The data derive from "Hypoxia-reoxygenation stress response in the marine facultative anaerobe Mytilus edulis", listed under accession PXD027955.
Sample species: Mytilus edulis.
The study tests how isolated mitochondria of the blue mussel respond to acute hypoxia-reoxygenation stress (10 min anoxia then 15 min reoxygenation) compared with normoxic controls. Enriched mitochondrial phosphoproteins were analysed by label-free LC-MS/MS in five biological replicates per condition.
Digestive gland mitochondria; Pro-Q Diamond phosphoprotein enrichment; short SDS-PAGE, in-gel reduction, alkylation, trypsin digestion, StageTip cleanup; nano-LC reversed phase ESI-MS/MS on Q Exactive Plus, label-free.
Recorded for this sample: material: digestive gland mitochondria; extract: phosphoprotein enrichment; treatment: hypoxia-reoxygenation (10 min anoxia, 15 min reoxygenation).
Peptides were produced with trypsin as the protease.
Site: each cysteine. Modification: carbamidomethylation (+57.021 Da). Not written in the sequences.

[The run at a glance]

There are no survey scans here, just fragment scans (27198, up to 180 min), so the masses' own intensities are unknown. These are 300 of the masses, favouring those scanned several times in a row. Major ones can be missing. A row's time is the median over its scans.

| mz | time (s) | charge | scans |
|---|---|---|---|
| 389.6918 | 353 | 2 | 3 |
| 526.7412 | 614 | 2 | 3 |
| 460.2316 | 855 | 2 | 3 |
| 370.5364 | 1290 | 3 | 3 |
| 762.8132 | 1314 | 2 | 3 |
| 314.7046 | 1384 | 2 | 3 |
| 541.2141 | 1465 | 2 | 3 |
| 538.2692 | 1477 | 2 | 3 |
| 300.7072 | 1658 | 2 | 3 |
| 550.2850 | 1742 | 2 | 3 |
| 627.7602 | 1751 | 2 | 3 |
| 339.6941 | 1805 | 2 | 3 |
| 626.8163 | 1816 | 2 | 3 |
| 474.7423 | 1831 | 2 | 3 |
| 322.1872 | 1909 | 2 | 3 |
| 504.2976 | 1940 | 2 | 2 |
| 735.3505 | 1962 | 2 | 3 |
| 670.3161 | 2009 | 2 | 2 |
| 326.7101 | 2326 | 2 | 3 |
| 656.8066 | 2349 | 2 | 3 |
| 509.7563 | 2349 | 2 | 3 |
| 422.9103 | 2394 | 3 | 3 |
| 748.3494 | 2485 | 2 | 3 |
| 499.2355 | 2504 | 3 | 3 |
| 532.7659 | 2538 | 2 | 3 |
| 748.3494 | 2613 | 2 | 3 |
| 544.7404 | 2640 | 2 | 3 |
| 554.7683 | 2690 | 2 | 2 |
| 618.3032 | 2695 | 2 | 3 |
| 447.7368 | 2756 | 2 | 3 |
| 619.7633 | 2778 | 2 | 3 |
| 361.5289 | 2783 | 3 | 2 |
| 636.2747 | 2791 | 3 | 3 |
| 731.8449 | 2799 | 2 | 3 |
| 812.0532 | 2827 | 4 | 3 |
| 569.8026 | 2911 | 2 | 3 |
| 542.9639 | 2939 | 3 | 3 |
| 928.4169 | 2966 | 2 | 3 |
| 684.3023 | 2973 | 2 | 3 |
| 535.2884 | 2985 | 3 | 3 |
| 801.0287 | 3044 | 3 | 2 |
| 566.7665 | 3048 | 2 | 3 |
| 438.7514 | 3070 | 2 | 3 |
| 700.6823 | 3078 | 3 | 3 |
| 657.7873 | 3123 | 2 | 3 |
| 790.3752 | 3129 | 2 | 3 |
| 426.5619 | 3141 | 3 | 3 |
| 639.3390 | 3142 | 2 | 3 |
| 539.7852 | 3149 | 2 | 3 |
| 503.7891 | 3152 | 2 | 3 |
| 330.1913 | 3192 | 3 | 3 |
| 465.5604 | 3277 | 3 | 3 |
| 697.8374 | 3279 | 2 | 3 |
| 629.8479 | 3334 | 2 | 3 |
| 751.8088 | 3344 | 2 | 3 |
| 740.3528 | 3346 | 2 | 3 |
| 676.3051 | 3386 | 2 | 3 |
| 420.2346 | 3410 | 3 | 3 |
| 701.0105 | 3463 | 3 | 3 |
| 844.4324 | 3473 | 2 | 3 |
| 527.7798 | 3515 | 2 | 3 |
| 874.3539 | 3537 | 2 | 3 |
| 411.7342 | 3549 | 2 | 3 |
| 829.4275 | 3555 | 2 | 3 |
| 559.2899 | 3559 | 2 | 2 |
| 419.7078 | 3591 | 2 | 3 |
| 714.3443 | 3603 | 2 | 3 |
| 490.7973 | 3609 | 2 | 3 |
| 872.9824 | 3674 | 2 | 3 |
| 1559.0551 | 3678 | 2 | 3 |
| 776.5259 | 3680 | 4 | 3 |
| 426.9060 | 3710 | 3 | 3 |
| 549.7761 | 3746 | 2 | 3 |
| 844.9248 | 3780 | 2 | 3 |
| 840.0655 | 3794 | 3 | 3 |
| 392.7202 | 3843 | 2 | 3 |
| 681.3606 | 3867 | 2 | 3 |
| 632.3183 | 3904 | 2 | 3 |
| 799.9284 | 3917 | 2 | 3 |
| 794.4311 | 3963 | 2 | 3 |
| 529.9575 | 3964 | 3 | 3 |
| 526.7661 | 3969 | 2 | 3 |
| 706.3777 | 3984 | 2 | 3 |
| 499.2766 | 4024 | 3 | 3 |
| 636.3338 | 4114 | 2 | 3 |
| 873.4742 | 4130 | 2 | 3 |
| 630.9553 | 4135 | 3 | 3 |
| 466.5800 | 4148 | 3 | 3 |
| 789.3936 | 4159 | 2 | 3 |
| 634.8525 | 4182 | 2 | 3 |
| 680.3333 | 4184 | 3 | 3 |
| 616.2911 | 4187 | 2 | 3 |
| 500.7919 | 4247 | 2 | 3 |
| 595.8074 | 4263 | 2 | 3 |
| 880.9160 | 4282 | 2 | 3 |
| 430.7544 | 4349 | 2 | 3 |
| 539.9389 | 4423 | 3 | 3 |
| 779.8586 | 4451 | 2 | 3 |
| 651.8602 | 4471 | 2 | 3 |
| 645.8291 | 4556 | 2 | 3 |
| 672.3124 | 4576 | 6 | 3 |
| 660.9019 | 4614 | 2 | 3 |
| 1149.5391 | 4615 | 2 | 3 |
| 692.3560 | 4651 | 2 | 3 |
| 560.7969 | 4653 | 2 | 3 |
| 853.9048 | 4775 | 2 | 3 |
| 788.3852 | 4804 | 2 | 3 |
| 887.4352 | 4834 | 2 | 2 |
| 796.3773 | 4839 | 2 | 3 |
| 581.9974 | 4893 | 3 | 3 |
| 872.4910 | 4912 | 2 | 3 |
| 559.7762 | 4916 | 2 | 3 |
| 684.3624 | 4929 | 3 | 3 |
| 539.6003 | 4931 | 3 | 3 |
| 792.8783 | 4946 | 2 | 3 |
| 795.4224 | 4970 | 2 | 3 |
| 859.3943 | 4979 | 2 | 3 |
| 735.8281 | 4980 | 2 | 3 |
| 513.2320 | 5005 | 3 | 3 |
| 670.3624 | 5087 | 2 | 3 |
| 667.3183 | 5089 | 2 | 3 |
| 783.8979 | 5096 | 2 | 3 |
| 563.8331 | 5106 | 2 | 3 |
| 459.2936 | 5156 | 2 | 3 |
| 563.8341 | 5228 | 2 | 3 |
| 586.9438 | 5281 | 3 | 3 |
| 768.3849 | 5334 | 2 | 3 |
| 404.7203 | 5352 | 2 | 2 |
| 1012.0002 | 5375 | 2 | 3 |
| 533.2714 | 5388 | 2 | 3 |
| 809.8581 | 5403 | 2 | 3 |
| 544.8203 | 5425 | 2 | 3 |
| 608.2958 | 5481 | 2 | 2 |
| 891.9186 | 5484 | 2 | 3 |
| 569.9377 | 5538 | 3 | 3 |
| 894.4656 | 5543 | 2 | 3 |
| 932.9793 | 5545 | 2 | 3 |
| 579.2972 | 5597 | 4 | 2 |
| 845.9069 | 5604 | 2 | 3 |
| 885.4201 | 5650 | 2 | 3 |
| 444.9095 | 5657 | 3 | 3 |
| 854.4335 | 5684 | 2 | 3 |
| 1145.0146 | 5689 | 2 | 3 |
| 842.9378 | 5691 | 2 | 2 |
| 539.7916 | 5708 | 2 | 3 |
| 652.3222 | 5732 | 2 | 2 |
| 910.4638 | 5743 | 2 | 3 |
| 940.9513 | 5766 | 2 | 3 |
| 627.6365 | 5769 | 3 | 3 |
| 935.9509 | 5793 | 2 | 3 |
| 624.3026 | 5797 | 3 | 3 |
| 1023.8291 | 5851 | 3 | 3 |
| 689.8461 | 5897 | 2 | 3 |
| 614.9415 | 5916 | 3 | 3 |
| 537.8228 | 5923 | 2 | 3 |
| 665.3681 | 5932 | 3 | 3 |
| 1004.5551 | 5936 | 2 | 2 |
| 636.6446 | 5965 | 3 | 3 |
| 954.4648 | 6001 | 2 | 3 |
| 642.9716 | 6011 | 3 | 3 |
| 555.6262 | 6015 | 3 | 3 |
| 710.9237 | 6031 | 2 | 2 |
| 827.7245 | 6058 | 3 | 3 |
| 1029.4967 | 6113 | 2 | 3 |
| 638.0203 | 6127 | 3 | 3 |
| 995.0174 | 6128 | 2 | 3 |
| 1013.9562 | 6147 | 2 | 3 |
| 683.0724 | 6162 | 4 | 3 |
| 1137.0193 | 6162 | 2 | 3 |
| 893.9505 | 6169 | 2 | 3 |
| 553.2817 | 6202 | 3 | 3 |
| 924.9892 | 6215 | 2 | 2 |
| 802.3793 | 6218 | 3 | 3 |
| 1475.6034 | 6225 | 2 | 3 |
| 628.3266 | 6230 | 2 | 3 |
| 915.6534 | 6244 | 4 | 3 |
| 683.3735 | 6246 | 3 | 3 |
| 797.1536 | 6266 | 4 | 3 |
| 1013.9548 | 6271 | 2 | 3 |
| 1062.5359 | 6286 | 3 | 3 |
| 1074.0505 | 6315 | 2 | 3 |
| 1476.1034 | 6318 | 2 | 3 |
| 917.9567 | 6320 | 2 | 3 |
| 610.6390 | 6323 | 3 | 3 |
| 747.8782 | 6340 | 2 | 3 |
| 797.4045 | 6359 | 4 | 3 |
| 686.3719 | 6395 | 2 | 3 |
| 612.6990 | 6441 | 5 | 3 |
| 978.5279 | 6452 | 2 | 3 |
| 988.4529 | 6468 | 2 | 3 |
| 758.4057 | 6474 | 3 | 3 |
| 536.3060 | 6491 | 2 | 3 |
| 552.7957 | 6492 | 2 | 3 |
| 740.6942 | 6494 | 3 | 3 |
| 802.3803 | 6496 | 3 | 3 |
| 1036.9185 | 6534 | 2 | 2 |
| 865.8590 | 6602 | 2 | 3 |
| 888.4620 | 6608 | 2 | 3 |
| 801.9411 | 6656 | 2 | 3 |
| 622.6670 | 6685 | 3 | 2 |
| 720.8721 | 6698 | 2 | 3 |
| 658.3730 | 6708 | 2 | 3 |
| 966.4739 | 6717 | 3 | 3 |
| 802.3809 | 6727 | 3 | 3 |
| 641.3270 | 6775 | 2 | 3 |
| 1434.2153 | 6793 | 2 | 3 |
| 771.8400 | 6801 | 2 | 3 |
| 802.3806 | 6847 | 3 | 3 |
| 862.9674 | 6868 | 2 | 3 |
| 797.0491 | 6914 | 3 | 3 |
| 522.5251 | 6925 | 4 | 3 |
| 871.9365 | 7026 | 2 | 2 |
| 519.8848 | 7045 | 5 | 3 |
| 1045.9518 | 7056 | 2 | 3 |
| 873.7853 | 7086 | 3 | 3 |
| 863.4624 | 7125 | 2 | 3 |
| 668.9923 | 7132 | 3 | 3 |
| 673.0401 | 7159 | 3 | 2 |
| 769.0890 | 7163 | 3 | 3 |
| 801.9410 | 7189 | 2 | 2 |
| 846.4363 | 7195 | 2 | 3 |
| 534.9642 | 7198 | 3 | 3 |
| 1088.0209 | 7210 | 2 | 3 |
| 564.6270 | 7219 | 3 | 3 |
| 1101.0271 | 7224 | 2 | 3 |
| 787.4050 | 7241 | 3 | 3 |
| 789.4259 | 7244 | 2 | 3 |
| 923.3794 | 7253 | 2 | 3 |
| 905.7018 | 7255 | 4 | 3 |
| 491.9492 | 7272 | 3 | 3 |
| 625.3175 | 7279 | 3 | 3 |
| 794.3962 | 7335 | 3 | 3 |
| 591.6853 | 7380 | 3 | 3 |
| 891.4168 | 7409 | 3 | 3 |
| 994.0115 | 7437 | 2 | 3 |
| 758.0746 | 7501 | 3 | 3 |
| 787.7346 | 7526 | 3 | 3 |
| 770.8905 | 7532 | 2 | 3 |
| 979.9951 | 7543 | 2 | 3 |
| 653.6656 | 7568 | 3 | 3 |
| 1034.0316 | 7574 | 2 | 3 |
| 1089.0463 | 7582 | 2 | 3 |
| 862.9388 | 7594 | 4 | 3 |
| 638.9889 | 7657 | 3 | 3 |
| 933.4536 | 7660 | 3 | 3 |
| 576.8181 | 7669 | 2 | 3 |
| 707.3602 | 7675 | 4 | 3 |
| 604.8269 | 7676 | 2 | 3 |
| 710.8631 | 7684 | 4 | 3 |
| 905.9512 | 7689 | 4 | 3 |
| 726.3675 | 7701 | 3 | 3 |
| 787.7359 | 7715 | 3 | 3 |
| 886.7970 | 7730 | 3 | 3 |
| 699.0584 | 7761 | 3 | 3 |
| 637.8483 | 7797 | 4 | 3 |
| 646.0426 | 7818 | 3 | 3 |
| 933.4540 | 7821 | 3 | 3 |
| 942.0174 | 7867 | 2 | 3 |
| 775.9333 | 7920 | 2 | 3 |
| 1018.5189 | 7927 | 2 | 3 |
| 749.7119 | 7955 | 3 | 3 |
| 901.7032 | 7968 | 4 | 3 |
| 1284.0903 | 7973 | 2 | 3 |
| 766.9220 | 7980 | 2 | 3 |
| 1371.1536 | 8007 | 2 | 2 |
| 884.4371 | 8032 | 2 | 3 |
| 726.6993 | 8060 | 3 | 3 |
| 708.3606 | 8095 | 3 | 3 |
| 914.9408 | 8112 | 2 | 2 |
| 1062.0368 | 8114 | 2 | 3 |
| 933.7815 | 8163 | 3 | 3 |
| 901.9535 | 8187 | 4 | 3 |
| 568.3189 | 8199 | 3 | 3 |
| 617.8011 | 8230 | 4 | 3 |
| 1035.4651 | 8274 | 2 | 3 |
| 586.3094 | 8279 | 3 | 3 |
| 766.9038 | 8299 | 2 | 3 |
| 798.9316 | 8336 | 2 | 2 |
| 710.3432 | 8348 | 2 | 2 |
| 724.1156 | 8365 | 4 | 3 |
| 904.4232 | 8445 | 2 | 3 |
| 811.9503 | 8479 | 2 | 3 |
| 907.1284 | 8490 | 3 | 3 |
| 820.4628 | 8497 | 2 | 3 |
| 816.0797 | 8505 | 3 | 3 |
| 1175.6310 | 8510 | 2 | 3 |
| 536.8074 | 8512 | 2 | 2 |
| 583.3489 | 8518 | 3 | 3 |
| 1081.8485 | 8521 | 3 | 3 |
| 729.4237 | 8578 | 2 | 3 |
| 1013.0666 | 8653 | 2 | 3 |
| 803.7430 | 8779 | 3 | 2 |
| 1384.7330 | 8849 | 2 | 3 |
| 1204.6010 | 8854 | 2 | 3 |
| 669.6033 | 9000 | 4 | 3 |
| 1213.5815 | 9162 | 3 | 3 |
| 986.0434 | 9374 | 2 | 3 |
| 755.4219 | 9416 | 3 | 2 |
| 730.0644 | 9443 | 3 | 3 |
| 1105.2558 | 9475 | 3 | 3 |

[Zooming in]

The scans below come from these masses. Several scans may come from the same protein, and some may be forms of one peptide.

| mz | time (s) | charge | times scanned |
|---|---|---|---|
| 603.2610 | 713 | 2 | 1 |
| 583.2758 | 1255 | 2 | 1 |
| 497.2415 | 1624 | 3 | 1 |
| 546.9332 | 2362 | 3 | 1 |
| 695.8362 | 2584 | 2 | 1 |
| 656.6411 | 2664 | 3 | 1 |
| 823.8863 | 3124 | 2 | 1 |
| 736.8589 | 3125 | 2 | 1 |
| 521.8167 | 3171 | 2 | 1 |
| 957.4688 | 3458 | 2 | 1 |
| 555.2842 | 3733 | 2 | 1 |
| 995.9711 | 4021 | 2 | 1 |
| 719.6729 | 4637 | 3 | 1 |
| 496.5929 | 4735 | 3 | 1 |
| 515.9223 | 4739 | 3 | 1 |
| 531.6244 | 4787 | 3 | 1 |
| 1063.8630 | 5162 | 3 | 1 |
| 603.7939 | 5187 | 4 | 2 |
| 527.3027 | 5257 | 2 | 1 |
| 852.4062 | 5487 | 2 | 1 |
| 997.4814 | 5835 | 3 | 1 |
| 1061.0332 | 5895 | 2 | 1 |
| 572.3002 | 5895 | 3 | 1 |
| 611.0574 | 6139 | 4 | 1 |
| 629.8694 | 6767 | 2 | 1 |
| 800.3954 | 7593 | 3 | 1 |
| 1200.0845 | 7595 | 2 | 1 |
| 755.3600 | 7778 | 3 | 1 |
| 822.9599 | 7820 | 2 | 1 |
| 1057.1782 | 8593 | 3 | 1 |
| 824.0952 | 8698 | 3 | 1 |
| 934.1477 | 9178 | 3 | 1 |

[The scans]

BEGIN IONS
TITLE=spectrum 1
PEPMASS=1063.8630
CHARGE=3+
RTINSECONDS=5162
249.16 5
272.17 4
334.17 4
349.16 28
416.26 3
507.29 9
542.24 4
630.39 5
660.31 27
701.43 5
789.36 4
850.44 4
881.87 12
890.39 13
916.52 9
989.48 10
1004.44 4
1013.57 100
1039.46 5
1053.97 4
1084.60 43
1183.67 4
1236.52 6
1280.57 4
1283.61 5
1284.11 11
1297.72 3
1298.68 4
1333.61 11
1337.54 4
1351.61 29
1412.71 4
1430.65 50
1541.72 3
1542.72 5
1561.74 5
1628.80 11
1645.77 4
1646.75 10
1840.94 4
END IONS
Leading candidate: AKDHLGIDGEDEAPISEDNVAPSQATIIQR
ID confidence: high
Lower-ranked matches: n/a
Fragment assignments: 416.26 = y3 +IQR; 630.39 = y5 +TI; 701.43 = y6 +A; 916.52 = y8 +SQ; 1013.57 = y9 +P; 507.29 = y9(2+); 1084.60 = y10 +A; 1183.67 = y11 +V; 1297.72 = y12 +N; 1628.80 = y15 +SED; 850.44 = b8; 1280.57 = b12; 1351.61 = b13 +A; 1561.74 = b15 +PI; 1333.61 = b13-18; 1430.65 = b14-18

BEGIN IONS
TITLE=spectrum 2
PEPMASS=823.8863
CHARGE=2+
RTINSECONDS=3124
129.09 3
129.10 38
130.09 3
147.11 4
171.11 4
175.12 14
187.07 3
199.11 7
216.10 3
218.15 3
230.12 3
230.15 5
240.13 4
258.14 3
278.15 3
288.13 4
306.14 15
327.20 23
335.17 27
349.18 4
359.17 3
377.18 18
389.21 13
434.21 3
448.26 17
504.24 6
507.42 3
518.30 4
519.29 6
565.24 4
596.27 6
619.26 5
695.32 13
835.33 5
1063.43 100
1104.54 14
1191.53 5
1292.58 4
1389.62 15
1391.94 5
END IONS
Leading candidate: SGLPTKPMTDDDVDR
ID confidence: very high
Lower-ranked matches: n/a
Fragment assignments: 175.12 = y1 +R; 389.21 = y3 +VD; 504.24 = y4 +D; 619.26 = y5 +D; 835.33 = y7 +TD; 1063.43 = y9 +PM; 1191.53 = y10 +K; 596.27 = y10(2+); 1389.62 = y12 +PT; 695.32 = y12(2+); 258.14 = b3 +SGL; 240.13 = b3-18; 230.15 = a3; 171.11 = internal-GL; 199.11 = internal-PT; 327.20 = internal-PTK

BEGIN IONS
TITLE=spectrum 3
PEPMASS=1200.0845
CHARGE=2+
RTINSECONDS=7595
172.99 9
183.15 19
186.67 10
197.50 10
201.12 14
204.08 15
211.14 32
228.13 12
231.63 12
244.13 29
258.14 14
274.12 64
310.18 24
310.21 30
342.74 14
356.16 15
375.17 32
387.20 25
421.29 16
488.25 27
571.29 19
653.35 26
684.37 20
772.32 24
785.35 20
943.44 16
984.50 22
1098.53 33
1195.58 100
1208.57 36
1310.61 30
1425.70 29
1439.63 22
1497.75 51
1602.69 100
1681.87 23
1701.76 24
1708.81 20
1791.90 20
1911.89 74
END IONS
Leading candidate: ICITPLVYEDPDCAVELTYK
ID confidence: very high
Lower-ranked matches: n/a
Fragment assignments: 310.18 = y2 +YK; 653.35 = y5 +ELT; 1098.53 = y9; 1195.58 = y10 +P; 1310.61 = y11 +D; 1439.63 = y12 +E; 1602.69 = y13 +Y; 1701.76 = y14 +V; 1911.89 = y16 +PL; 274.12 = b2 +IC; 387.20 = b3 +I; 488.25 = b4 +T; 183.15 = internal-PL-28; 211.14 = internal-PL; 310.21 = internal-PLV; 375.17 = internal-CIT

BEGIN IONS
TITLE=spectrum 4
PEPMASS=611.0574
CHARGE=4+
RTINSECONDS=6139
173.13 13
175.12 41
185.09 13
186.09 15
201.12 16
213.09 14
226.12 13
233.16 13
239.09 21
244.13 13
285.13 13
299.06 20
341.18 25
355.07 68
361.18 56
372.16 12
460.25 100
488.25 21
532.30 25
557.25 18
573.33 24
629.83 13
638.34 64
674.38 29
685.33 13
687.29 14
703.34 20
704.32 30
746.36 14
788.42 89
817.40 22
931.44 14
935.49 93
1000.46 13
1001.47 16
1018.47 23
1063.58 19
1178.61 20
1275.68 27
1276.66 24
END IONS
Leading candidate: ANAYHFINSFPDKFNTLVGER via the M+1 peak
ID confidence: very high
Lower-ranked matches: n/a
Fragment assignments: 175.12 = y1 +R; 361.18 = y3 +GE; 460.25 = y4 +V; 573.33 = y5 +L; 674.38 = y6 +T; 788.42 = y7 +N; 935.49 = y8 +F; 1063.58 = y9 +K; 532.30 = y9(2+); 1178.61 = y10 +D; 1275.68 = y11 +P; 638.34 = y11(2+); 186.09 = b2 +AN; 557.25 = b5 +AYH; 704.32 = b6 +F; 817.40 = b7 +I; 931.44 = b8 +N; 1018.47 = b9 +S; 629.83 = y11-17(2+); 687.29 = b6-17; 1000.46 = b9-18; 185.09 = internal-PD-28; 213.09 = internal-PD; 244.13 = internal-DK; 285.13 = internal-HF; 341.18 = internal-PDK; 372.16 = internal-AYH; 488.25 = internal-FPDK; 703.34 = internal-PDKFNT; 1001.47 = b9-18 isotope

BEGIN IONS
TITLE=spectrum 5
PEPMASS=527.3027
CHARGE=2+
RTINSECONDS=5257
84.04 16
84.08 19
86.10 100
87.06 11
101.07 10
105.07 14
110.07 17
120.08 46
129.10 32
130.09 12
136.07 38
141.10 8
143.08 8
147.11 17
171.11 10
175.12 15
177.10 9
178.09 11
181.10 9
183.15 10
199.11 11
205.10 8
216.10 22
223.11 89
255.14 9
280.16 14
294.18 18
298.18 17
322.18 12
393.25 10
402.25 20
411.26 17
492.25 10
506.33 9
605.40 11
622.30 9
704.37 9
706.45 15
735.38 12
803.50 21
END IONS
Leading candidate: SYPTVLVFK
ID confidence: very high
Lower-ranked matches: n/a
Fragment assignments: 147.11 = y1 +K; 294.18 = y2 +F; 393.25 = y3 +V; 506.33 = y4 +L; 605.40 = y5 +V; 803.50 = y7 +PT; 402.25 = y7(2+); 129.10 = y1-18; 130.09 = y1-17; 223.11 = a2; 171.11 = internal-PT-28; 181.10 = internal-PT-18; 199.11 = internal-PT; 280.16 = internal-PTV-18; 298.18 = internal-PTV; 411.26 = internal-PTVL; 84.08 = immonium K-17; 86.10 = immonium L/I; 120.08 = immonium F; 136.07 = immonium Y

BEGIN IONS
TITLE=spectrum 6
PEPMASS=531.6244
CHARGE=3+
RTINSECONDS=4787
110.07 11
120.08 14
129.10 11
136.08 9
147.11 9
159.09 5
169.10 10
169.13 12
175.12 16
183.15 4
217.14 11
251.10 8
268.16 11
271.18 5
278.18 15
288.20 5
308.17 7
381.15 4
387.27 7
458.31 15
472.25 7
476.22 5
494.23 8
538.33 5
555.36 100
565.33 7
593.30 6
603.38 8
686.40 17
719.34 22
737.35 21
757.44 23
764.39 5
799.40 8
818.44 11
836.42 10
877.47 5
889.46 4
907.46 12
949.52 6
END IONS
Leading candidate: IGHADVGSVAMPAVLR
ID confidence: very high
Lower-ranked matches: n/a
Fragment assignments: 175.12 = y1 +R; 288.20 = y2 +L; 387.27 = y3 +V; 458.31 = y4 +A; 555.36 = y5 +P; 278.18 = y5(2+); 686.40 = y6 +M; 757.44 = y7 +A; 308.17 = b3 +IGH; 494.23 = b5 +AD; 593.30 = b6 +V; 737.35 = b8 +GS; 836.42 = b9 +V; 907.46 = b10 +A; 271.18 = y2-17; 538.33 = y5-17; 476.22 = b5-18; 719.34 = b8-18; 889.46 = b10-18; 169.10 = internal-PA; 268.16 = internal-PAV; 381.15 = internal-GHAD; 110.07 = immonium H

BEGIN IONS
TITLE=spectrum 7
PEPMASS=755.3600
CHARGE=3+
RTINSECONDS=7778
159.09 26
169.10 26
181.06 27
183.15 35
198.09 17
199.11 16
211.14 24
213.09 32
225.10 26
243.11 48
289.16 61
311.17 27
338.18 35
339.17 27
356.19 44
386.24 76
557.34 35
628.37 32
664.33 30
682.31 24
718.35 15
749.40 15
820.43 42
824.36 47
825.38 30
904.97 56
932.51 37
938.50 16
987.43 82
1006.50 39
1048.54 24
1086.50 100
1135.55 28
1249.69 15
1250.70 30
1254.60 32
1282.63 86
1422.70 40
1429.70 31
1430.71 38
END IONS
Leading candidate: GYFLNNASNPVVYCFLDNR via the M+1 peak
ID confidence: high
Lower-ranked matches: n/a
Fragment assignments: 289.16 = y2 +NR; 664.33 = y5 +FLD; 824.36 = y6 +C; 987.43 = y7 +Y; 1086.50 = y8 +V; 1282.63 = y10 +PV; 311.17 = internal-NPV

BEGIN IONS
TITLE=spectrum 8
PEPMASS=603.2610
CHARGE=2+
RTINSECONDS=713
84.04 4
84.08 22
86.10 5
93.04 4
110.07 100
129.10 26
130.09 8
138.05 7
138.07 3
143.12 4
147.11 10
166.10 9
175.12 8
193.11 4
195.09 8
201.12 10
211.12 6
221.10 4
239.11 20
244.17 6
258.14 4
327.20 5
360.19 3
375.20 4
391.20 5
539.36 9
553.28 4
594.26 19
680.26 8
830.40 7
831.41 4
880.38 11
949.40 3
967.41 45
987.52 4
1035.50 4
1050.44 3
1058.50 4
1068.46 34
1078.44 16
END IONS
Leading candidate: HTSSLCNACR
ID confidence: very high
Lower-ranked matches: n/a
Fragment assignments: 175.12 = y1 +R; 680.26 = y5; 880.38 = y7 +SL; 967.41 = y8 +S; 1068.46 = y9 +T; 239.11 = b2 +HT; 949.40 = y8-18; 1050.44 = y9-18; 221.10 = b2-18; 211.12 = a2; 594.26 = precursor-18(2+); 201.12 = internal-SL; 86.10 = immonium L/I; 110.07 = immonium H

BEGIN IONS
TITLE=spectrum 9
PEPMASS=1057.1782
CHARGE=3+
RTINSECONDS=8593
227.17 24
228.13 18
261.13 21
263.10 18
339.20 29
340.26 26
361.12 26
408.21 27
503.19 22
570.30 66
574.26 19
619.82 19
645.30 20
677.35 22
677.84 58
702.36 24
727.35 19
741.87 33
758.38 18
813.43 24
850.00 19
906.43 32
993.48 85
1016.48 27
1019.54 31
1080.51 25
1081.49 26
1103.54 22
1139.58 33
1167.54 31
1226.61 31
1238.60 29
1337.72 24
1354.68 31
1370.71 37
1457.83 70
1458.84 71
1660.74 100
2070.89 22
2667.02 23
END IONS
Leading candidate: CAEAAKPLINAVDELSTFASSPEFASM[+15.9949]PAK via the M+1 peak
ID confidence: high
Lower-ranked matches: n/a
Fragment assignments: 993.48 = y9; 1080.51 = y10 +S; 1167.54 = y11 +S; 1238.60 = y12 +A; 361.12 = b3 +CAE; 503.19 = b5 +AA; 1139.58 = b11; 570.30 = b11(2+); 619.82 = b12(2+) +V; 677.35 = b13(2+) +D; 741.87 = b14(2+) +E; 1103.54 = y11-64

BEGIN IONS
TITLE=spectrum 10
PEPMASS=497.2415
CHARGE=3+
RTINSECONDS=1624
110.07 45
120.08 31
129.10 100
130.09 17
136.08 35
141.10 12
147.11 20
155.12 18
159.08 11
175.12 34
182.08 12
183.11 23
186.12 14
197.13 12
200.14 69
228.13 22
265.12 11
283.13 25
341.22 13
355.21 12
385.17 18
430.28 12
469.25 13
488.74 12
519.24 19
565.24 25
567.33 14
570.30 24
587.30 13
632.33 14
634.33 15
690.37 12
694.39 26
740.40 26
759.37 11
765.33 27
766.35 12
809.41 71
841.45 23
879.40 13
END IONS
Leading candidate: NLGESM[+15.9949]TGITNHAK via the M+1 peak
ID confidence: very high
Lower-ranked matches: n/a
Fragment assignments: 147.11 = y1 +K; 355.21 = y3 +HA; 469.25 = y4 +N; 570.30 = y5 +T; 740.40 = y7 +GI; 841.45 = y8 +T; 228.13 = b2 +NL; 129.10 = y1-18; 130.09 = y1-17; 200.14 = a2; 110.07 = immonium H

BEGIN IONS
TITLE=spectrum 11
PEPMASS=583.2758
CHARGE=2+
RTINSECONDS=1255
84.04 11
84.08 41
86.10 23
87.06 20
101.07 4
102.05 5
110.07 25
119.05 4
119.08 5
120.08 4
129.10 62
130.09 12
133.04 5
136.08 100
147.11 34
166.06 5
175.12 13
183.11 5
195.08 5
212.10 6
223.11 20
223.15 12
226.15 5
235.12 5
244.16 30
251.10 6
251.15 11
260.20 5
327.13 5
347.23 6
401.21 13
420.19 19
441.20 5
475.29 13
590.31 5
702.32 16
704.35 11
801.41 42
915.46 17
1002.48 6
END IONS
Leading candidate: YSNPNDGATVK
ID confidence: very high
Lower-ranked matches: n/a
Fragment assignments: 147.11 = y1 +K; 347.23 = y3 +TV; 475.29 = y5 +GA; 590.31 = y6 +D; 704.35 = y7 +N; 801.41 = y8 +P; 401.21 = y8(2+); 915.46 = y9 +N; 1002.48 = y10 +S; 251.10 = b2 +YS; 129.10 = y1-18; 130.09 = y1-17; 223.11 = a2; 212.10 = internal-NP; 327.13 = internal-PND; 84.08 = immonium K-17; 87.06 = immonium N; 136.08 = immonium Y

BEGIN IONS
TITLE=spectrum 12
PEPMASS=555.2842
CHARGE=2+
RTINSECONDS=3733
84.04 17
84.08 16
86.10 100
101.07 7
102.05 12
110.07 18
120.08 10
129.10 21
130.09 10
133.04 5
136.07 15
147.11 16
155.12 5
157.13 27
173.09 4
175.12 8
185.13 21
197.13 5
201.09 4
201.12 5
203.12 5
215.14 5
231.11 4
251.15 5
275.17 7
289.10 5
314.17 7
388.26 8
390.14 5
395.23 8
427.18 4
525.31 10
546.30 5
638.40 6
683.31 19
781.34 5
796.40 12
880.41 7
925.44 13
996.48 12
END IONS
Leading candidate: LAEICQTFK
ID confidence: very high
Lower-ranked matches: n/a
Fragment assignments: 147.11 = y1 +K; 395.23 = y3 +TF; 683.31 = y5 +CQ; 796.40 = y6 +I; 925.44 = y7 +E; 996.48 = y8 +A; 185.13 = b2 +LA; 314.17 = b3 +E; 129.10 = y1-18; 130.09 = y1-17; 157.13 = a2; 173.09 = internal-AE-28; 201.09 = internal-AE; 289.10 = internal-CQ; 390.14 = internal-CQT; 84.04 = immonium E-18; 84.08 = immonium K-17; 86.10 = immonium L/I; 101.07 = immonium Q; 102.05 = immonium E; 120.08 = immonium F; 133.04 = immonium C(cam)

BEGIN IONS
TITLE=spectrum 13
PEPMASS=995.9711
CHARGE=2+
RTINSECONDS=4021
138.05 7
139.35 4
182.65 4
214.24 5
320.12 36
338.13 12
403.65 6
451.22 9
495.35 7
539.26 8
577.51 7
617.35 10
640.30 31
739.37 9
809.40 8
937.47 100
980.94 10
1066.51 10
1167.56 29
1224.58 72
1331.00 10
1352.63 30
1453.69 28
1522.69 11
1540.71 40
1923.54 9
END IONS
Leading candidate: SSYLSTQGTEPTVTSYNR
ID confidence: very high
Lower-ranked matches: n/a
Fragment assignments: 539.26 = y4; 640.30 = y5 +T; 739.37 = y6 +V; 937.47 = y8 +PT; 1066.51 = y9 +E; 1167.56 = y10 +T; 1224.58 = y11 +G; 1352.63 = y12 +Q; 1453.69 = y13 +T; 1540.71 = y14 +S; 338.13 = b3 +SSY; 451.22 = b4 +L; 320.12 = b3-18; 1522.69 = b15-17

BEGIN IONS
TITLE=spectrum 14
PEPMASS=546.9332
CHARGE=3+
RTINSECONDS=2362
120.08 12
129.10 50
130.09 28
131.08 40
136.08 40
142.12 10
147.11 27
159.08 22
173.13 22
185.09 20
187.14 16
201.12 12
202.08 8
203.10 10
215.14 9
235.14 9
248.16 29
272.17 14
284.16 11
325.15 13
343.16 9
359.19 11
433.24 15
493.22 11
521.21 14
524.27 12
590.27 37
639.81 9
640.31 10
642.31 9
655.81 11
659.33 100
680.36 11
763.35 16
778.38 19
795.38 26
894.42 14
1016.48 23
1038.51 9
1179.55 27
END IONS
Leading candidate: SATTVYGYHPETGQK
ID confidence: high
Lower-ranked matches: n/a
Fragment assignments: 147.11 = y1 +K; 433.24 = y4 +TGQ; 659.33 = y6 +PE; 1016.48 = y9 +GYH; 1179.55 = y10 +Y; 590.27 = y10(2+); 639.81 = y11(2+) +V; 159.08 = b2 +SA; 129.10 = y1-18; 130.09 = y1-17; 642.31 = y6-17; 778.38 = y7-18; 343.16 = b4-18; 131.08 = a2; 173.13 = internal-TV-28; 185.09 = internal-TT-18; 201.12 = internal-TV; 203.10 = internal-TT; 521.21 = internal-YGYH; 136.08 = immonium Y; 640.31 = y11(2+) isotope

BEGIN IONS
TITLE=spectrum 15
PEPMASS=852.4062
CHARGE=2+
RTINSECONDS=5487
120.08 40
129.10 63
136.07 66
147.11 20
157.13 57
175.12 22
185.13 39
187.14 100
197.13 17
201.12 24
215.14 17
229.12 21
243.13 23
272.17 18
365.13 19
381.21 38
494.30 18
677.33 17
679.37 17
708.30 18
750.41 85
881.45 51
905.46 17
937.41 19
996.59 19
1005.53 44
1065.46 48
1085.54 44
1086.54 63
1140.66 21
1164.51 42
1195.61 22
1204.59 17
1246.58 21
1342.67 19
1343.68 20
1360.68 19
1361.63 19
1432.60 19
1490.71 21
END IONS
Leading candidate: ALSGECGFMAANLYAK via the M+1 peak
ID confidence: very high
Lower-ranked matches: n/a
Fragment assignments: 147.11 = y1 +K; 381.21 = y3 +YA; 494.30 = y4 +L; 679.37 = y6 +AN; 750.41 = y7 +A; 881.45 = y8 +M; 1085.54 = y10 +GF; 185.13 = b2 +AL; 129.10 = y1-18; 201.12 = y2-17; 157.13 = a2; 365.13 = internal-CGF; 120.08 = immonium F; 136.07 = immonium Y; 1086.54 = y10 isotope

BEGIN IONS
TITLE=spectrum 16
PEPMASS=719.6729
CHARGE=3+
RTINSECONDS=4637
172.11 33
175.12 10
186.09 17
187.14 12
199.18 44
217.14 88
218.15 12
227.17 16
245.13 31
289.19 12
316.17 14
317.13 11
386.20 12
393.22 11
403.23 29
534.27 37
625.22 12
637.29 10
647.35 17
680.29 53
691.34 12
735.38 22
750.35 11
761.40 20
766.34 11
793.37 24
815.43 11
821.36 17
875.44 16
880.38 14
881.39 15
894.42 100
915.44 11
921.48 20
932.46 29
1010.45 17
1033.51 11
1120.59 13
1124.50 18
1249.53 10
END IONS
Leading candidate: MLAALHEDENTGNNLMNAAK
ID confidence: very high
Lower-ranked matches: n/a
Fragment assignments: 218.15 = y2 +AK; 289.19 = y3 +A; 403.23 = y4 +N; 534.27 = y5 +M; 647.35 = y6 +L; 761.40 = y7 +N; 875.44 = y8 +N; 932.46 = y9 +G; 1033.51 = y10 +T; 245.13 = b2 +ML; 316.17 = b3 +A; 1010.45 = b9; 1124.50 = b10 +N; 386.20 = y4-17; 915.44 = y9-17; 217.14 = a2; 186.09 = internal-NA; 317.13 = internal-MNA; 393.22 = internal-AALH

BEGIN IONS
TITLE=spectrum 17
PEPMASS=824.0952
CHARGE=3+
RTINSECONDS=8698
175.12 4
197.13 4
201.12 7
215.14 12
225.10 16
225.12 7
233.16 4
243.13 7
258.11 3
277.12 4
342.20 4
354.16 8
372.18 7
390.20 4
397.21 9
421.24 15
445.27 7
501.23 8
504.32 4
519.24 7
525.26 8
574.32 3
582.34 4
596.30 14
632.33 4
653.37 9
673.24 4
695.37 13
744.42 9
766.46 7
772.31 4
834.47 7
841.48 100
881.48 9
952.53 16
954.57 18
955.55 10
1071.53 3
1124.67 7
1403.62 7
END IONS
Leading candidate: ELEFIVGEGDEQGIIPGLEQAVK
ID confidence: very high
Lower-ranked matches: n/a
Fragment assignments: 445.27 = y4; 574.32 = y5 +E; 744.42 = y7 +GL; 841.48 = y8 +P; 421.24 = y8(2+); 954.57 = y9 +I; 1124.67 = y11 +GI; 243.13 = b2 +EL; 372.18 = b3 +E; 519.24 = b4 +F; 632.33 = b5 +I; 1403.62 = b13; 225.12 = b2-18; 354.16 = b3-18; 501.23 = b4-18; 215.14 = a2; 258.11 = internal-EQ; 277.12 = internal-EF; 390.20 = internal-LEF; 397.21 = internal-PGLE; 525.26 = internal-PGLEQ; 596.30 = internal-PGLEQA

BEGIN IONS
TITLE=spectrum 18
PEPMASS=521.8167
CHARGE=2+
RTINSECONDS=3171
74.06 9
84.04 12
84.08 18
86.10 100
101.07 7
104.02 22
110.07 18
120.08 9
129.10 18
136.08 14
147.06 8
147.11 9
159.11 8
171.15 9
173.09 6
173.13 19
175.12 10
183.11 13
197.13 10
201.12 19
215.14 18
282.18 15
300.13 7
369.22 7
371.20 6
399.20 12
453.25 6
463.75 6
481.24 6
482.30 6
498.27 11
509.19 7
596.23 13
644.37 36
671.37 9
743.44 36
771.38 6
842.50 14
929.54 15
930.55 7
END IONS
Leading candidate: ISVVGQNVVK
ID confidence: very high
Lower-ranked matches: n/a
Fragment assignments: 147.11 = y1 +K; 644.37 = y6; 743.44 = y7 +V; 842.50 = y8 +V; 929.54 = y9 +S; 201.12 = b2 +IS; 129.10 = y1-18; 183.11 = b2-18; 282.18 = b3-18; 173.13 = a2; 300.13 = internal-GQN; 399.20 = internal-VGQN; 84.04 = immonium Q-17; 84.08 = immonium K-17; 86.10 = immonium L/I; 101.07 = immonium Q

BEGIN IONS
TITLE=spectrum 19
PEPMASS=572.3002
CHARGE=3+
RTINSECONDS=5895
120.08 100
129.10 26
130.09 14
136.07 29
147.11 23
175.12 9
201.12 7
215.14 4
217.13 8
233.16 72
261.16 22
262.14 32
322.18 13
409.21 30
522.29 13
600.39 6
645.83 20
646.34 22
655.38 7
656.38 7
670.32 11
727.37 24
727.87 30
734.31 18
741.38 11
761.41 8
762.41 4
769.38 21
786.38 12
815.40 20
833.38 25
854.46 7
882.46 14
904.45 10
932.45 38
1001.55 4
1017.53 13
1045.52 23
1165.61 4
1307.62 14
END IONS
Leading candidate: FIYPSRDDVVIFDK via the M+1 peak
ID confidence: high
Lower-ranked matches: n/a
Fragment assignments: 147.11 = y1 +K; 262.14 = y2 +D; 409.21 = y3 +F; 522.29 = y4 +I; 645.83 = y11(2+); 727.37 = y12(2+) +Y; 261.16 = b2 +FI; 129.10 = y1-18; 130.09 = y1-17; 233.16 = a2; 670.32 = internal-PSRDDV; 120.08 = immonium F; 136.07 = immonium Y; 646.34 = y11(2+) isotope; 727.87 = y12(2+) isotope

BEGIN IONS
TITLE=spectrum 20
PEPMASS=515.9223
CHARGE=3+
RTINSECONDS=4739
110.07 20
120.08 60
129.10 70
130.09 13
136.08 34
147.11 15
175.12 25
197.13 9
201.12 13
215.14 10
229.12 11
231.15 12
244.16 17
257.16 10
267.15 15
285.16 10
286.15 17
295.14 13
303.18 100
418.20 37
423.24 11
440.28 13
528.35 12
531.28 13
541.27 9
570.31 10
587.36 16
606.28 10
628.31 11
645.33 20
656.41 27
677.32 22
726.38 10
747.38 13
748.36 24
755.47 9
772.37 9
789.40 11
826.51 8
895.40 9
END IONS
Leading candidate: KFFFSDQNIDQR via the M+1 peak
ID confidence: very high
Lower-ranked matches: n/a
Fragment assignments: 175.12 = y1 +R; 303.18 = y2 +Q; 418.20 = y3 +D; 531.28 = y4 +I; 645.33 = y5 +N; 423.24 = b3 +KFF; 570.31 = b4 +F; 772.37 = b6 +SD; 286.15 = y2-17; 628.31 = y5-17; 201.12 = internal-ID-28; 229.12 = internal-ID; 267.15 = internal-FF-28; 295.14 = internal-FF; 120.08 = immonium F

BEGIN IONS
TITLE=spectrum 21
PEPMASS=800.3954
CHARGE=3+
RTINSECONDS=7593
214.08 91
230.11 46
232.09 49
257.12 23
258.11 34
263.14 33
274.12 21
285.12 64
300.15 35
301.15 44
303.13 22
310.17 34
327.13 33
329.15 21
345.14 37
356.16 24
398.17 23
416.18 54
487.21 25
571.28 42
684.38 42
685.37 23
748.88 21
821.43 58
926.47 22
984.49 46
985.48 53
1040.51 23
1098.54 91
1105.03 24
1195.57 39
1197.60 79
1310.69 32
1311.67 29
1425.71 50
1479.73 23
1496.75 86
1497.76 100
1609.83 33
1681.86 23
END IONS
Leading candidate: SGSAADTQAIADIVNYHLNFYK via the M+1 peak
ID confidence: high
Lower-ranked matches: n/a
Fragment assignments: 310.17 = y2 +YK; 571.28 = y4 +NF; 684.38 = y5 +L; 821.43 = y6 +H; 984.49 = y7 +Y; 1098.54 = y8 +N; 1197.60 = y9 +V; 1310.69 = y10 +I; 1425.71 = y11 +D; 1496.75 = y12 +A; 748.88 = y12(2+); 1609.83 = y13 +I; 232.09 = b3 +SGS; 303.13 = b4 +A; 1479.73 = y12-17; 214.08 = b3-18; 285.12 = b4-18; 356.16 = b5-18; 230.11 = internal-TQ; 258.11 = internal-AAD; 300.15 = internal-IAD; 301.15 = internal-TQA; 327.13 = internal-DTQ-18; 345.14 = internal-DTQ; 416.18 = internal-ADTQ; 1497.76 = y12 isotope

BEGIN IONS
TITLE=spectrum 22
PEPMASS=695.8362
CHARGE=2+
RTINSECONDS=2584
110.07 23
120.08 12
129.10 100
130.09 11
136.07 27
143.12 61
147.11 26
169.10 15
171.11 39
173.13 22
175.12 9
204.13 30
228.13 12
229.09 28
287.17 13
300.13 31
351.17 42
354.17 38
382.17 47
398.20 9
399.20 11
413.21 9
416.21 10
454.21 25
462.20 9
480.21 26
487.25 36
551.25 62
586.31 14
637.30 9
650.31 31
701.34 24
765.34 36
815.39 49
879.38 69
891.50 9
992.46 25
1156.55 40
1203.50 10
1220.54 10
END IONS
Leading candidate: VAGGNINDVAEM[+15.9949]GK
ID confidence: very high
Lower-ranked matches: n/a
Fragment assignments: 147.11 = y1 +K; 204.13 = y2 +G; 351.17 = y3 +M[+15.9949]; 480.21 = y4 +E; 551.25 = y5 +A; 650.31 = y6 +V; 765.34 = y7 +D; 879.38 = y8 +N; 992.46 = y9 +I; 1220.54 = y12 +GGN; 171.11 = b2 +VA; 228.13 = b3 +G; 399.20 = b5 +GN; 129.10 = y1-18; 130.09 = y1-17; 287.17 = y3-64; 416.21 = y4-64; 462.20 = y4-18; 487.25 = y5-64; 586.31 = y6-64; 701.34 = y7-64; 1156.55 = y12-64; 637.30 = y13-18(2+); 382.17 = b5-17; 143.12 = a2; 229.09 = internal-GGN; 300.13 = internal-AGGN

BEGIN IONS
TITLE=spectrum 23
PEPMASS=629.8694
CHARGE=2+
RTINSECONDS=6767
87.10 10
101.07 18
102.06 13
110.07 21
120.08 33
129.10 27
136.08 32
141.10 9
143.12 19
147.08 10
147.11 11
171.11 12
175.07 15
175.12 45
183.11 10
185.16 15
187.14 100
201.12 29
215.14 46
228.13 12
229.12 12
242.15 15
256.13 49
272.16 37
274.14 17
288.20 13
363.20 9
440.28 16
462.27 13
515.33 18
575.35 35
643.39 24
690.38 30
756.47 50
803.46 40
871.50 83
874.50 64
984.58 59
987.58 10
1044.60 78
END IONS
Leading candidate: TLGLALDLVTSR
ID confidence: very high
Lower-ranked matches: n/a
Fragment assignments: 175.12 = y1 +R; 363.20 = y3 +TS; 462.27 = y4 +V; 575.35 = y5 +L; 690.38 = y6 +D; 803.46 = y7 +L; 874.50 = y8 +A; 987.58 = y9 +L; 1044.60 = y10 +G; 215.14 = b2 +TL; 272.16 = b3 +G; 187.14 = a2; 143.12 = internal-LG-28; 171.11 = internal-LG; 183.11 = internal-VT-18; 201.12 = internal-VT; 229.12 = internal-LD; 242.15 = internal-GLA

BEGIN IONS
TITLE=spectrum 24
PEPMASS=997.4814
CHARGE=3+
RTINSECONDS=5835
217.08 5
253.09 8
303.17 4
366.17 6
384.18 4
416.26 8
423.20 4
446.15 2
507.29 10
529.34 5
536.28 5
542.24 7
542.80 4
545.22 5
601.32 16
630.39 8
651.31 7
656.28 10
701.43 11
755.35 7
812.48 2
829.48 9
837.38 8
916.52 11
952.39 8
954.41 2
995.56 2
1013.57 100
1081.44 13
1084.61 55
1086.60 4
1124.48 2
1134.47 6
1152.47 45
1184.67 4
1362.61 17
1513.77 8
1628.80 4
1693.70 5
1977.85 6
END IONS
Compared with scan 1, this peptide measures about 199.14 Da lighter. Shared peaks include that scan's y3, y5, y6, y8, y9, y9(2+), y10 and y15. Moved by the same mass: that scan's b8 to 651.31 (b6 here), b12 to 1081.44 (b10 here), b13 to 1152.47 (b11 here), b15 to 1362.61 (b13 here).
Leading candidate: DHLGIDGEDEAPISEDNVAPSQATIIQR
ID confidence: very high
Lower-ranked matches: n/a
Fragment assignments: 303.17 = y2 +QR; 416.26 = y3 +I; 529.34 = y4 +I; 630.39 = y5 +T; 701.43 = y6 +A; 829.48 = y7 +Q; 916.52 = y8 +S; 1013.57 = y9 +P; 507.29 = y9(2+); 1084.61 = y10 +A; 542.80 = y10(2+); 1628.80 = y15; 253.09 = b2 +DH; 366.17 = b3 +L; 423.20 = b4 +G; 536.28 = b5 +I; 651.31 = b6 +D; 837.38 = b8 +GE; 952.39 = b9 +D; 1081.44 = b10 +E; 1152.47 = b11 +A; 1362.61 = b13 +PI; 1693.70 = b16 +SED; 1977.85 = b19 +NVA; 995.56 = y9-18; 1134.47 = b11-18; 1124.48 = a11; 217.08 = internal-SE; 384.18 = internal-APSQ; 446.15 = internal-SEDN; 542.24 = internal-PISED; 656.28 = internal-PISEDN

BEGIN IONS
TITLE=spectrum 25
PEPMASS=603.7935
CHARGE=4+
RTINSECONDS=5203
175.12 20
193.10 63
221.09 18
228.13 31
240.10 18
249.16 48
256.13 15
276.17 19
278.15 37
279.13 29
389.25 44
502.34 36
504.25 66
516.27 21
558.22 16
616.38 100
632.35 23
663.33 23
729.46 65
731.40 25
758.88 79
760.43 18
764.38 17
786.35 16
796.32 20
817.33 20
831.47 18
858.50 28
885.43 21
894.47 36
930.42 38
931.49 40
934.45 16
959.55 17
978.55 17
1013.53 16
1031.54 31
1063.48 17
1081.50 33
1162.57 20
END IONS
Leading candidate: not identified

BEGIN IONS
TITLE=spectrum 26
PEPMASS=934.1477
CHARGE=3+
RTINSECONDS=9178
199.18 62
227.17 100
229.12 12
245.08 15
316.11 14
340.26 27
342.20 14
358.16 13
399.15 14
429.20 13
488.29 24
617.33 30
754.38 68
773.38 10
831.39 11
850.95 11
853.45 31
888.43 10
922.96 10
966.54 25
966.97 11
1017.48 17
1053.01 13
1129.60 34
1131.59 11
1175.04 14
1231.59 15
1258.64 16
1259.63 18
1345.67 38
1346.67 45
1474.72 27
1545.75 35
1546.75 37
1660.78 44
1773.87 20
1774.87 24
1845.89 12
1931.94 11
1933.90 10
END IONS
Leading candidate: ILILDEATSALDAESEYLVHEALER
ID confidence: very high
Lower-ranked matches: n/a
Fragment assignments: 488.29 = y4; 617.33 = y5 +E; 754.38 = y6 +H; 853.45 = y7 +V; 966.54 = y8 +L; 1129.60 = y9 +Y; 1258.64 = y10 +E; 1345.67 = y11 +S; 1474.72 = y12 +E; 1545.75 = y13 +A; 773.38 = y13(2+); 1660.78 = y14 +D; 1773.87 = y15 +L; 922.96 = y16(2+) +A; 1931.94 = y17 +S; 227.17 = b2 +IL; 340.26 = b3 +I; 199.18 = a2; 229.12 = internal-LD; 245.08 = internal-DE; 316.11 = internal-DEA; 342.20 = internal-ILD; 358.16 = internal-LDE; 429.20 = internal-LDEA; 1346.67 = y11 isotope; 1546.75 = y13 isotope; 1774.87 = y15 isotope

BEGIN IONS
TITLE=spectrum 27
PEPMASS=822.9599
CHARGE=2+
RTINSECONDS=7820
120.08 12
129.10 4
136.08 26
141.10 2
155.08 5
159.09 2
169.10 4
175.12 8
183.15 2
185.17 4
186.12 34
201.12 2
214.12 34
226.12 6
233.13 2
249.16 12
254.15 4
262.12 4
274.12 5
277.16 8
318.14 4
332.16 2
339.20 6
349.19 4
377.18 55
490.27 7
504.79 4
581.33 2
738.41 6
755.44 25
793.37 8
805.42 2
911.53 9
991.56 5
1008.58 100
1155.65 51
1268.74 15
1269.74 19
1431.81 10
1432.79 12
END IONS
Leading candidate: NVYIFPGVPQLLER
ID confidence: very high
Lower-ranked matches: n/a
Fragment assignments: 175.12 = y1 +R; 755.44 = y6; 911.53 = y8 +GV; 1008.58 = y9 +P; 504.79 = y9(2+); 1155.65 = y10 +F; 1268.74 = y11 +I; 1431.81 = y12 +Y; 214.12 = b2 +NV; 377.18 = b3 +Y; 490.27 = b4 +I; 738.41 = y6-17; 991.56 = y9-17; 186.12 = a2; 349.19 = a3; 155.08 = internal-PG; 226.12 = internal-PQ; 249.16 = internal-YI-28; 254.15 = internal-PGV; 277.16 = internal-YI; 339.20 = internal-PQL; 581.33 = internal-PQLLE; 120.08 = immonium F; 136.08 = immonium Y; 1269.74 = y11 isotope

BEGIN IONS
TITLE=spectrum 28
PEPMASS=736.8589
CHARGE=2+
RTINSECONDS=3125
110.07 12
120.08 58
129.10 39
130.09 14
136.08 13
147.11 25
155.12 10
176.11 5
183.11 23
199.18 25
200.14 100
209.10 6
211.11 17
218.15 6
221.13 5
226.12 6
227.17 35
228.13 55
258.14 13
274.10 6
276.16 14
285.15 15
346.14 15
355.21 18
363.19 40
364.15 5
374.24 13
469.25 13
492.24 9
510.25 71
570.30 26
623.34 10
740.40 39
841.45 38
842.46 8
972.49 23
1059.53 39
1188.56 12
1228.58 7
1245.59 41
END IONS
Leading candidate: NLGESMTGITNHAK
ID confidence: very high
Lower-ranked matches: n/a
Fragment assignments: 147.11 = y1 +K; 218.15 = y2 +A; 355.21 = y3 +H; 469.25 = y4 +N; 570.30 = y5 +T; 740.40 = y7 +GI; 841.45 = y8 +T; 972.49 = y9 +M; 1059.53 = y10 +S; 1188.56 = y11 +E; 1245.59 = y12 +G; 228.13 = b2 +NL; 285.15 = b3 +G; 129.10 = y1-18; 130.09 = y1-17; 211.11 = b2-17; 200.14 = a2; 209.10 = internal-HA; 274.10 = internal-GES; 110.07 = immonium H

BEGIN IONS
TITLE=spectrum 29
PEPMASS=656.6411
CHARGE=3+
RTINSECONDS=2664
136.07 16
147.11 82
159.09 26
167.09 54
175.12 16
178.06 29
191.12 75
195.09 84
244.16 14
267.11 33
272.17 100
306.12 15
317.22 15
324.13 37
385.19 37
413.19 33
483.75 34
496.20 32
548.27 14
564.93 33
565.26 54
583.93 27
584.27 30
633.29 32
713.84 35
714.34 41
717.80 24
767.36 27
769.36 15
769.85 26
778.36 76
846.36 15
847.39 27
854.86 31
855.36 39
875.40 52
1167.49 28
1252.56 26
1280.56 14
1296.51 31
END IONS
Leading candidate: AFGHETTEEDRYNTGIK
ID confidence: very high
Lower-ranked matches: n/a
Fragment assignments: 147.11 = y1 +K; 317.22 = y3 +GI; 483.75 = y8(2+); 548.27 = y9(2+) +E; 713.84 = y12(2+) +TTE; 778.36 = y13(2+) +E; 564.93 = y14(3+) +H; 875.40 = y15(2+) +G; 583.93 = y15(3+); 413.19 = b4; 854.86 = b15(2+); 769.36 = y13-18(2+); 769.85 = y13-17(2+); 855.36 = b8-18; 191.12 = a2; 385.19 = a4; 306.12 = internal-GHE-18; 324.13 = internal-GHE; 136.07 = immonium Y; 565.26 = y14(3+) isotope; 714.34 = y12(2+) isotope

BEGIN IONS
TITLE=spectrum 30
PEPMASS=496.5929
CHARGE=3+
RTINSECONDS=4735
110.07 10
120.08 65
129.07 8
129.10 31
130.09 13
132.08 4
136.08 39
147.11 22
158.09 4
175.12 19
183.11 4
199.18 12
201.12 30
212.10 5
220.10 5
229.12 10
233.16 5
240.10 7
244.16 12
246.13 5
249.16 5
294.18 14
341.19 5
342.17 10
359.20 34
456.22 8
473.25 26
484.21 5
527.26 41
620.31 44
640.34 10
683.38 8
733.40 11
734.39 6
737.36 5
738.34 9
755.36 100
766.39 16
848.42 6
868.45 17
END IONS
Leading candidate: RPSADLDIFNPSR
ID confidence: very high
Lower-ranked matches: n/a
Fragment assignments: 175.12 = y1 +R; 359.20 = y3 +PS; 473.25 = y4 +N; 620.31 = y5 +F; 733.40 = y6 +I; 848.42 = y7 +D; 341.19 = b3 +RPS; 527.26 = b5 +AD; 640.34 = b6 +L; 755.36 = b7 +D; 868.45 = b8 +I; 158.09 = y1-17; 342.17 = y3-17; 456.22 = y4-17; 737.36 = b7-18; 738.34 = b7-17; 201.12 = internal-DL-28; 212.10 = internal-NP; 229.12 = internal-DL; 120.08 = immonium F

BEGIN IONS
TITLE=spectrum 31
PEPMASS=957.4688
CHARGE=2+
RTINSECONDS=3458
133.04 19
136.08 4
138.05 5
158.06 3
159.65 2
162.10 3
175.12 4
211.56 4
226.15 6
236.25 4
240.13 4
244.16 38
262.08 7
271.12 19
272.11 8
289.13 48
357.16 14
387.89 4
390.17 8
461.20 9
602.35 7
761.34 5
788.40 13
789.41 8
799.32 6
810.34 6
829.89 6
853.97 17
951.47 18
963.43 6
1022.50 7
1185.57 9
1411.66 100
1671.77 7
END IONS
Leading candidate: LTCKPEYAYGETGSLPK
ID confidence: high
Lower-ranked matches: n/a
Fragment assignments: 244.16 = y2 +PK; 602.35 = y6; 788.40 = y8 +GE; 951.47 = y9 +Y; 1022.50 = y10 +A; 1185.57 = y11 +Y; 1411.66 = y13 +PE; 963.43 = b8; 226.15 = y2-18; 357.16 = b3-18; 262.08 = internal-TC; 289.13 = internal-CK; 461.20 = internal-PEYA; 133.04 = immonium C(cam); 136.08 = immonium Y

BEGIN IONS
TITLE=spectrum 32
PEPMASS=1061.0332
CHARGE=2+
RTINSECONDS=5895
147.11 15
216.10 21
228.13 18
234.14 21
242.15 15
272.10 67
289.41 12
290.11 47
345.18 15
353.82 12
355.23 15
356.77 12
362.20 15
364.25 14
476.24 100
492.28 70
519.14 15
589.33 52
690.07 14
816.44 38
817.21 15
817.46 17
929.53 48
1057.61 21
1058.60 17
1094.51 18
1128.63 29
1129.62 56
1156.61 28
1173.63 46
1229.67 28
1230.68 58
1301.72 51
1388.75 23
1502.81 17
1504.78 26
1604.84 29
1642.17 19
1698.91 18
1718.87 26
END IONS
Leading candidate: ASMLNTDSATAQ[+0.9840]LNLINQSK
ID confidence: low
Lower-ranked matches: ASMLN[+0.9840]TDSATAQLNLINQSK [very low]; ASMLNTDSATAQLNLINQSK via the M+1 peak [very low]
Fragment assignments (first sequence): 147.11 = y1 +K; 234.14 = y2 +S; 362.20 = y3 +Q; 476.24 = y4 +N; 589.33 = y5 +I; 816.44 = y7 +NL; 929.53 = y8 +L; 1058.60 = y9 +Q[+0.9840]; 1129.62 = y10 +A; 1230.68 = y11 +T; 1301.72 = y12 +A; 1388.75 = y13 +S; 1604.84 = y15 +TD; 1718.87 = y16 +N; 290.11 = b3 +ASM; 345.18 = y3-17; 272.10 = b3-18; 216.10 = internal-NT; 228.13 = internal-LN

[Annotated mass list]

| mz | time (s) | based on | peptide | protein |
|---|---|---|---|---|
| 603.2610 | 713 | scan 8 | HTSSLCNACR | TLN (A0A8S3Q0V7) |
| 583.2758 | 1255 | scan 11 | YSNPNDGATVK | peptidylprolyl isomerase (A0A8S3RIT4) |
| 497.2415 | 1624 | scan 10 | NLGESM[+15.9949]TGITNHAK via the M+1 peak | TLN (A0A8S3Q0V7) |
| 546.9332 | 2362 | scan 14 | SATTVYGYHPETGQK | FLAD1 (A0A8S3U0L2) |
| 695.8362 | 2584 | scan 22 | VAGGNINDVAEM[+15.9949]GK | TXNDC10 (A0A8S3SI76) |
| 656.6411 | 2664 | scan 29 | AFGHETTEEDRYNTGIK | ABCB10 (A0A8S3UIP7) |
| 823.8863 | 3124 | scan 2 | SGLPTKPMTDDDVDR | Coatomer subunit beta (A0A8S3SQH0) |
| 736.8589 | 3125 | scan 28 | NLGESMTGITNHAK | TLN (A0A8S3Q0V7) |
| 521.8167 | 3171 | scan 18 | ISVVGQNVVK | TLN (A0A8S3Q0V7) |
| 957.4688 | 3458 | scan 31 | LTCKPEYAYGETGSLPK | peptidylprolyl isomerase (A0A8S3RIT4) |
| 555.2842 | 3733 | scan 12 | LAEICQTFK | ANKRD50 (A0A8S3R145) |
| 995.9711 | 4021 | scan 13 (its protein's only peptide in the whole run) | SSYLSTQGTEPTVTSYNR | Endonuclease/exonuclease/phosphatase domain-containing protein (A0A8S3QSV8) (rests on one peptide) |
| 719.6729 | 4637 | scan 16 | MLAALHEDENTGNNLMNAAK | TLN (A0A8S3Q0V7) |
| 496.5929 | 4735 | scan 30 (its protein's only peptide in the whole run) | RPSADLDIFNPSR | Uncharacterized protein (A0A8S3U132) (rests on one peptide) |
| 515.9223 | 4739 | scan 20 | KFFFSDQNIDQR via the M+1 peak | TLN (A0A8S3Q0V7) |
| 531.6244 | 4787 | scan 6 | IGHADVGSVAMPAVLR | TLN (A0A8S3Q0V7) |
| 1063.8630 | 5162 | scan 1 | AKDHLGIDGEDEAPISEDNVAPSQATIIQR | TLN (A0A8S3Q0V7) |
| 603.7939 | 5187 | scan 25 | no label | - |
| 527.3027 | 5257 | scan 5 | SYPTVLVFK | TXNDC10 (A0A8S3SI76) |
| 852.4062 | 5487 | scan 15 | ALSGECGFMAANLYAK via the M+1 peak | Coatomer subunit beta (A0A8S3SQH0) |
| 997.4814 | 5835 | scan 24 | DHLGIDGEDEAPISEDNVAPSQATIIQR | TLN (A0A8S3Q0V7) |
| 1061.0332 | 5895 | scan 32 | ASMLNTDSATAQ[+0.9840]LNLINQSK (modification uncertain) | TLN (A0A8S3Q0V7) |
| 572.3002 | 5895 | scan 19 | FIYPSRDDVVIFDK via the M+1 peak | ABCB10 (A0A8S3UIP7) |
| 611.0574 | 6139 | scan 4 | ANAYHFINSFPDKFNTLVGER via the M+1 peak | ABCB10 (A0A8S3UIP7) |
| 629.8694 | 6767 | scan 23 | TLGLALDLVTSR | Coatomer subunit beta (A0A8S3SQH0) |
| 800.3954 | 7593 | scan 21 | SGSAADTQAIADIVNYHLNFYK via the M+1 peak | Proteasome subunit beta (A0A8S3SNE4) |
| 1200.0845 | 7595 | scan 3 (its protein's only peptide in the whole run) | ICITPLVYEDPDCAVELTYK | Uncharacterized protein (A0A8S3UAB0) (rests on one peptide) |
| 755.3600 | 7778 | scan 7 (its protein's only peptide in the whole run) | GYFLNNASNPVVYCFLDNR via the M+1 peak | CCKAR (A0A8S3QRF8) (rests on one peptide) |
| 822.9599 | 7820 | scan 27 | NVYIFPGVPQLLER | FLAD1 (A0A8S3U0L2) |
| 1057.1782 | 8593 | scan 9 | CAEAAKPLINAVDELSTFASSPEFASM[+15.9949]PAK via the M+1 peak | TLN (A0A8S3Q0V7) |
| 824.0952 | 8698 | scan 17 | ELEFIVGEGDEQGIIPGLEQAVK | peptidylprolyl isomerase (A0A8S3RIT4) |
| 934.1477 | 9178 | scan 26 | ILILDEATSALDAESEYLVHEALER | ABCB10 (A0A8S3UIP7) |

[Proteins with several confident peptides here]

- Scans 1, 6, 8, 9, 10, 16, 18, 20, 24, 28 and 32: 10 peptides of TLN (MEDL_3174, A0A8S3Q0V7). These scans cover residues 8-17, 199-210, 355-384, 389-404, 552-571, 866-885, 1296-1309, 1476-1485 and 1533-1562 of its 1574 residues.
- Scans 2, 15 and 23: 3 peptides of Coatomer subunit beta (MEDL_36362, A0A8S3SQH0). These scans cover residues 365-376, 621-635 and 905-920 of its 981 residues.
- Scans 4, 19, 26 and 29: 4 peptides of ABCB10 (MEDL_57442, A0A8S3UIP7). These scans cover residues 235-251, 367-380, 478-498 and 522-546 of its 610 residues.
- Scans 5 and 22: 2 peptides of TXNDC10 (MEDL_34373, A0A8S3SI76). These scans cover residues 91-99 and 133-146 of its 178 residues.
- Scans 11, 17 and 31: 3 peptides of peptidylprolyl isomerase (MEDL_23279, A0A8S3RIT4). These scans cover residues 95-111, 151-161 and 178-200 of its 497 residues.
- Scans 14 and 27: 2 peptides of FLAD1 (MEDL_49640, A0A8S3U0L2). These scans cover residues 127-141 and 151-164 of its 298 residues.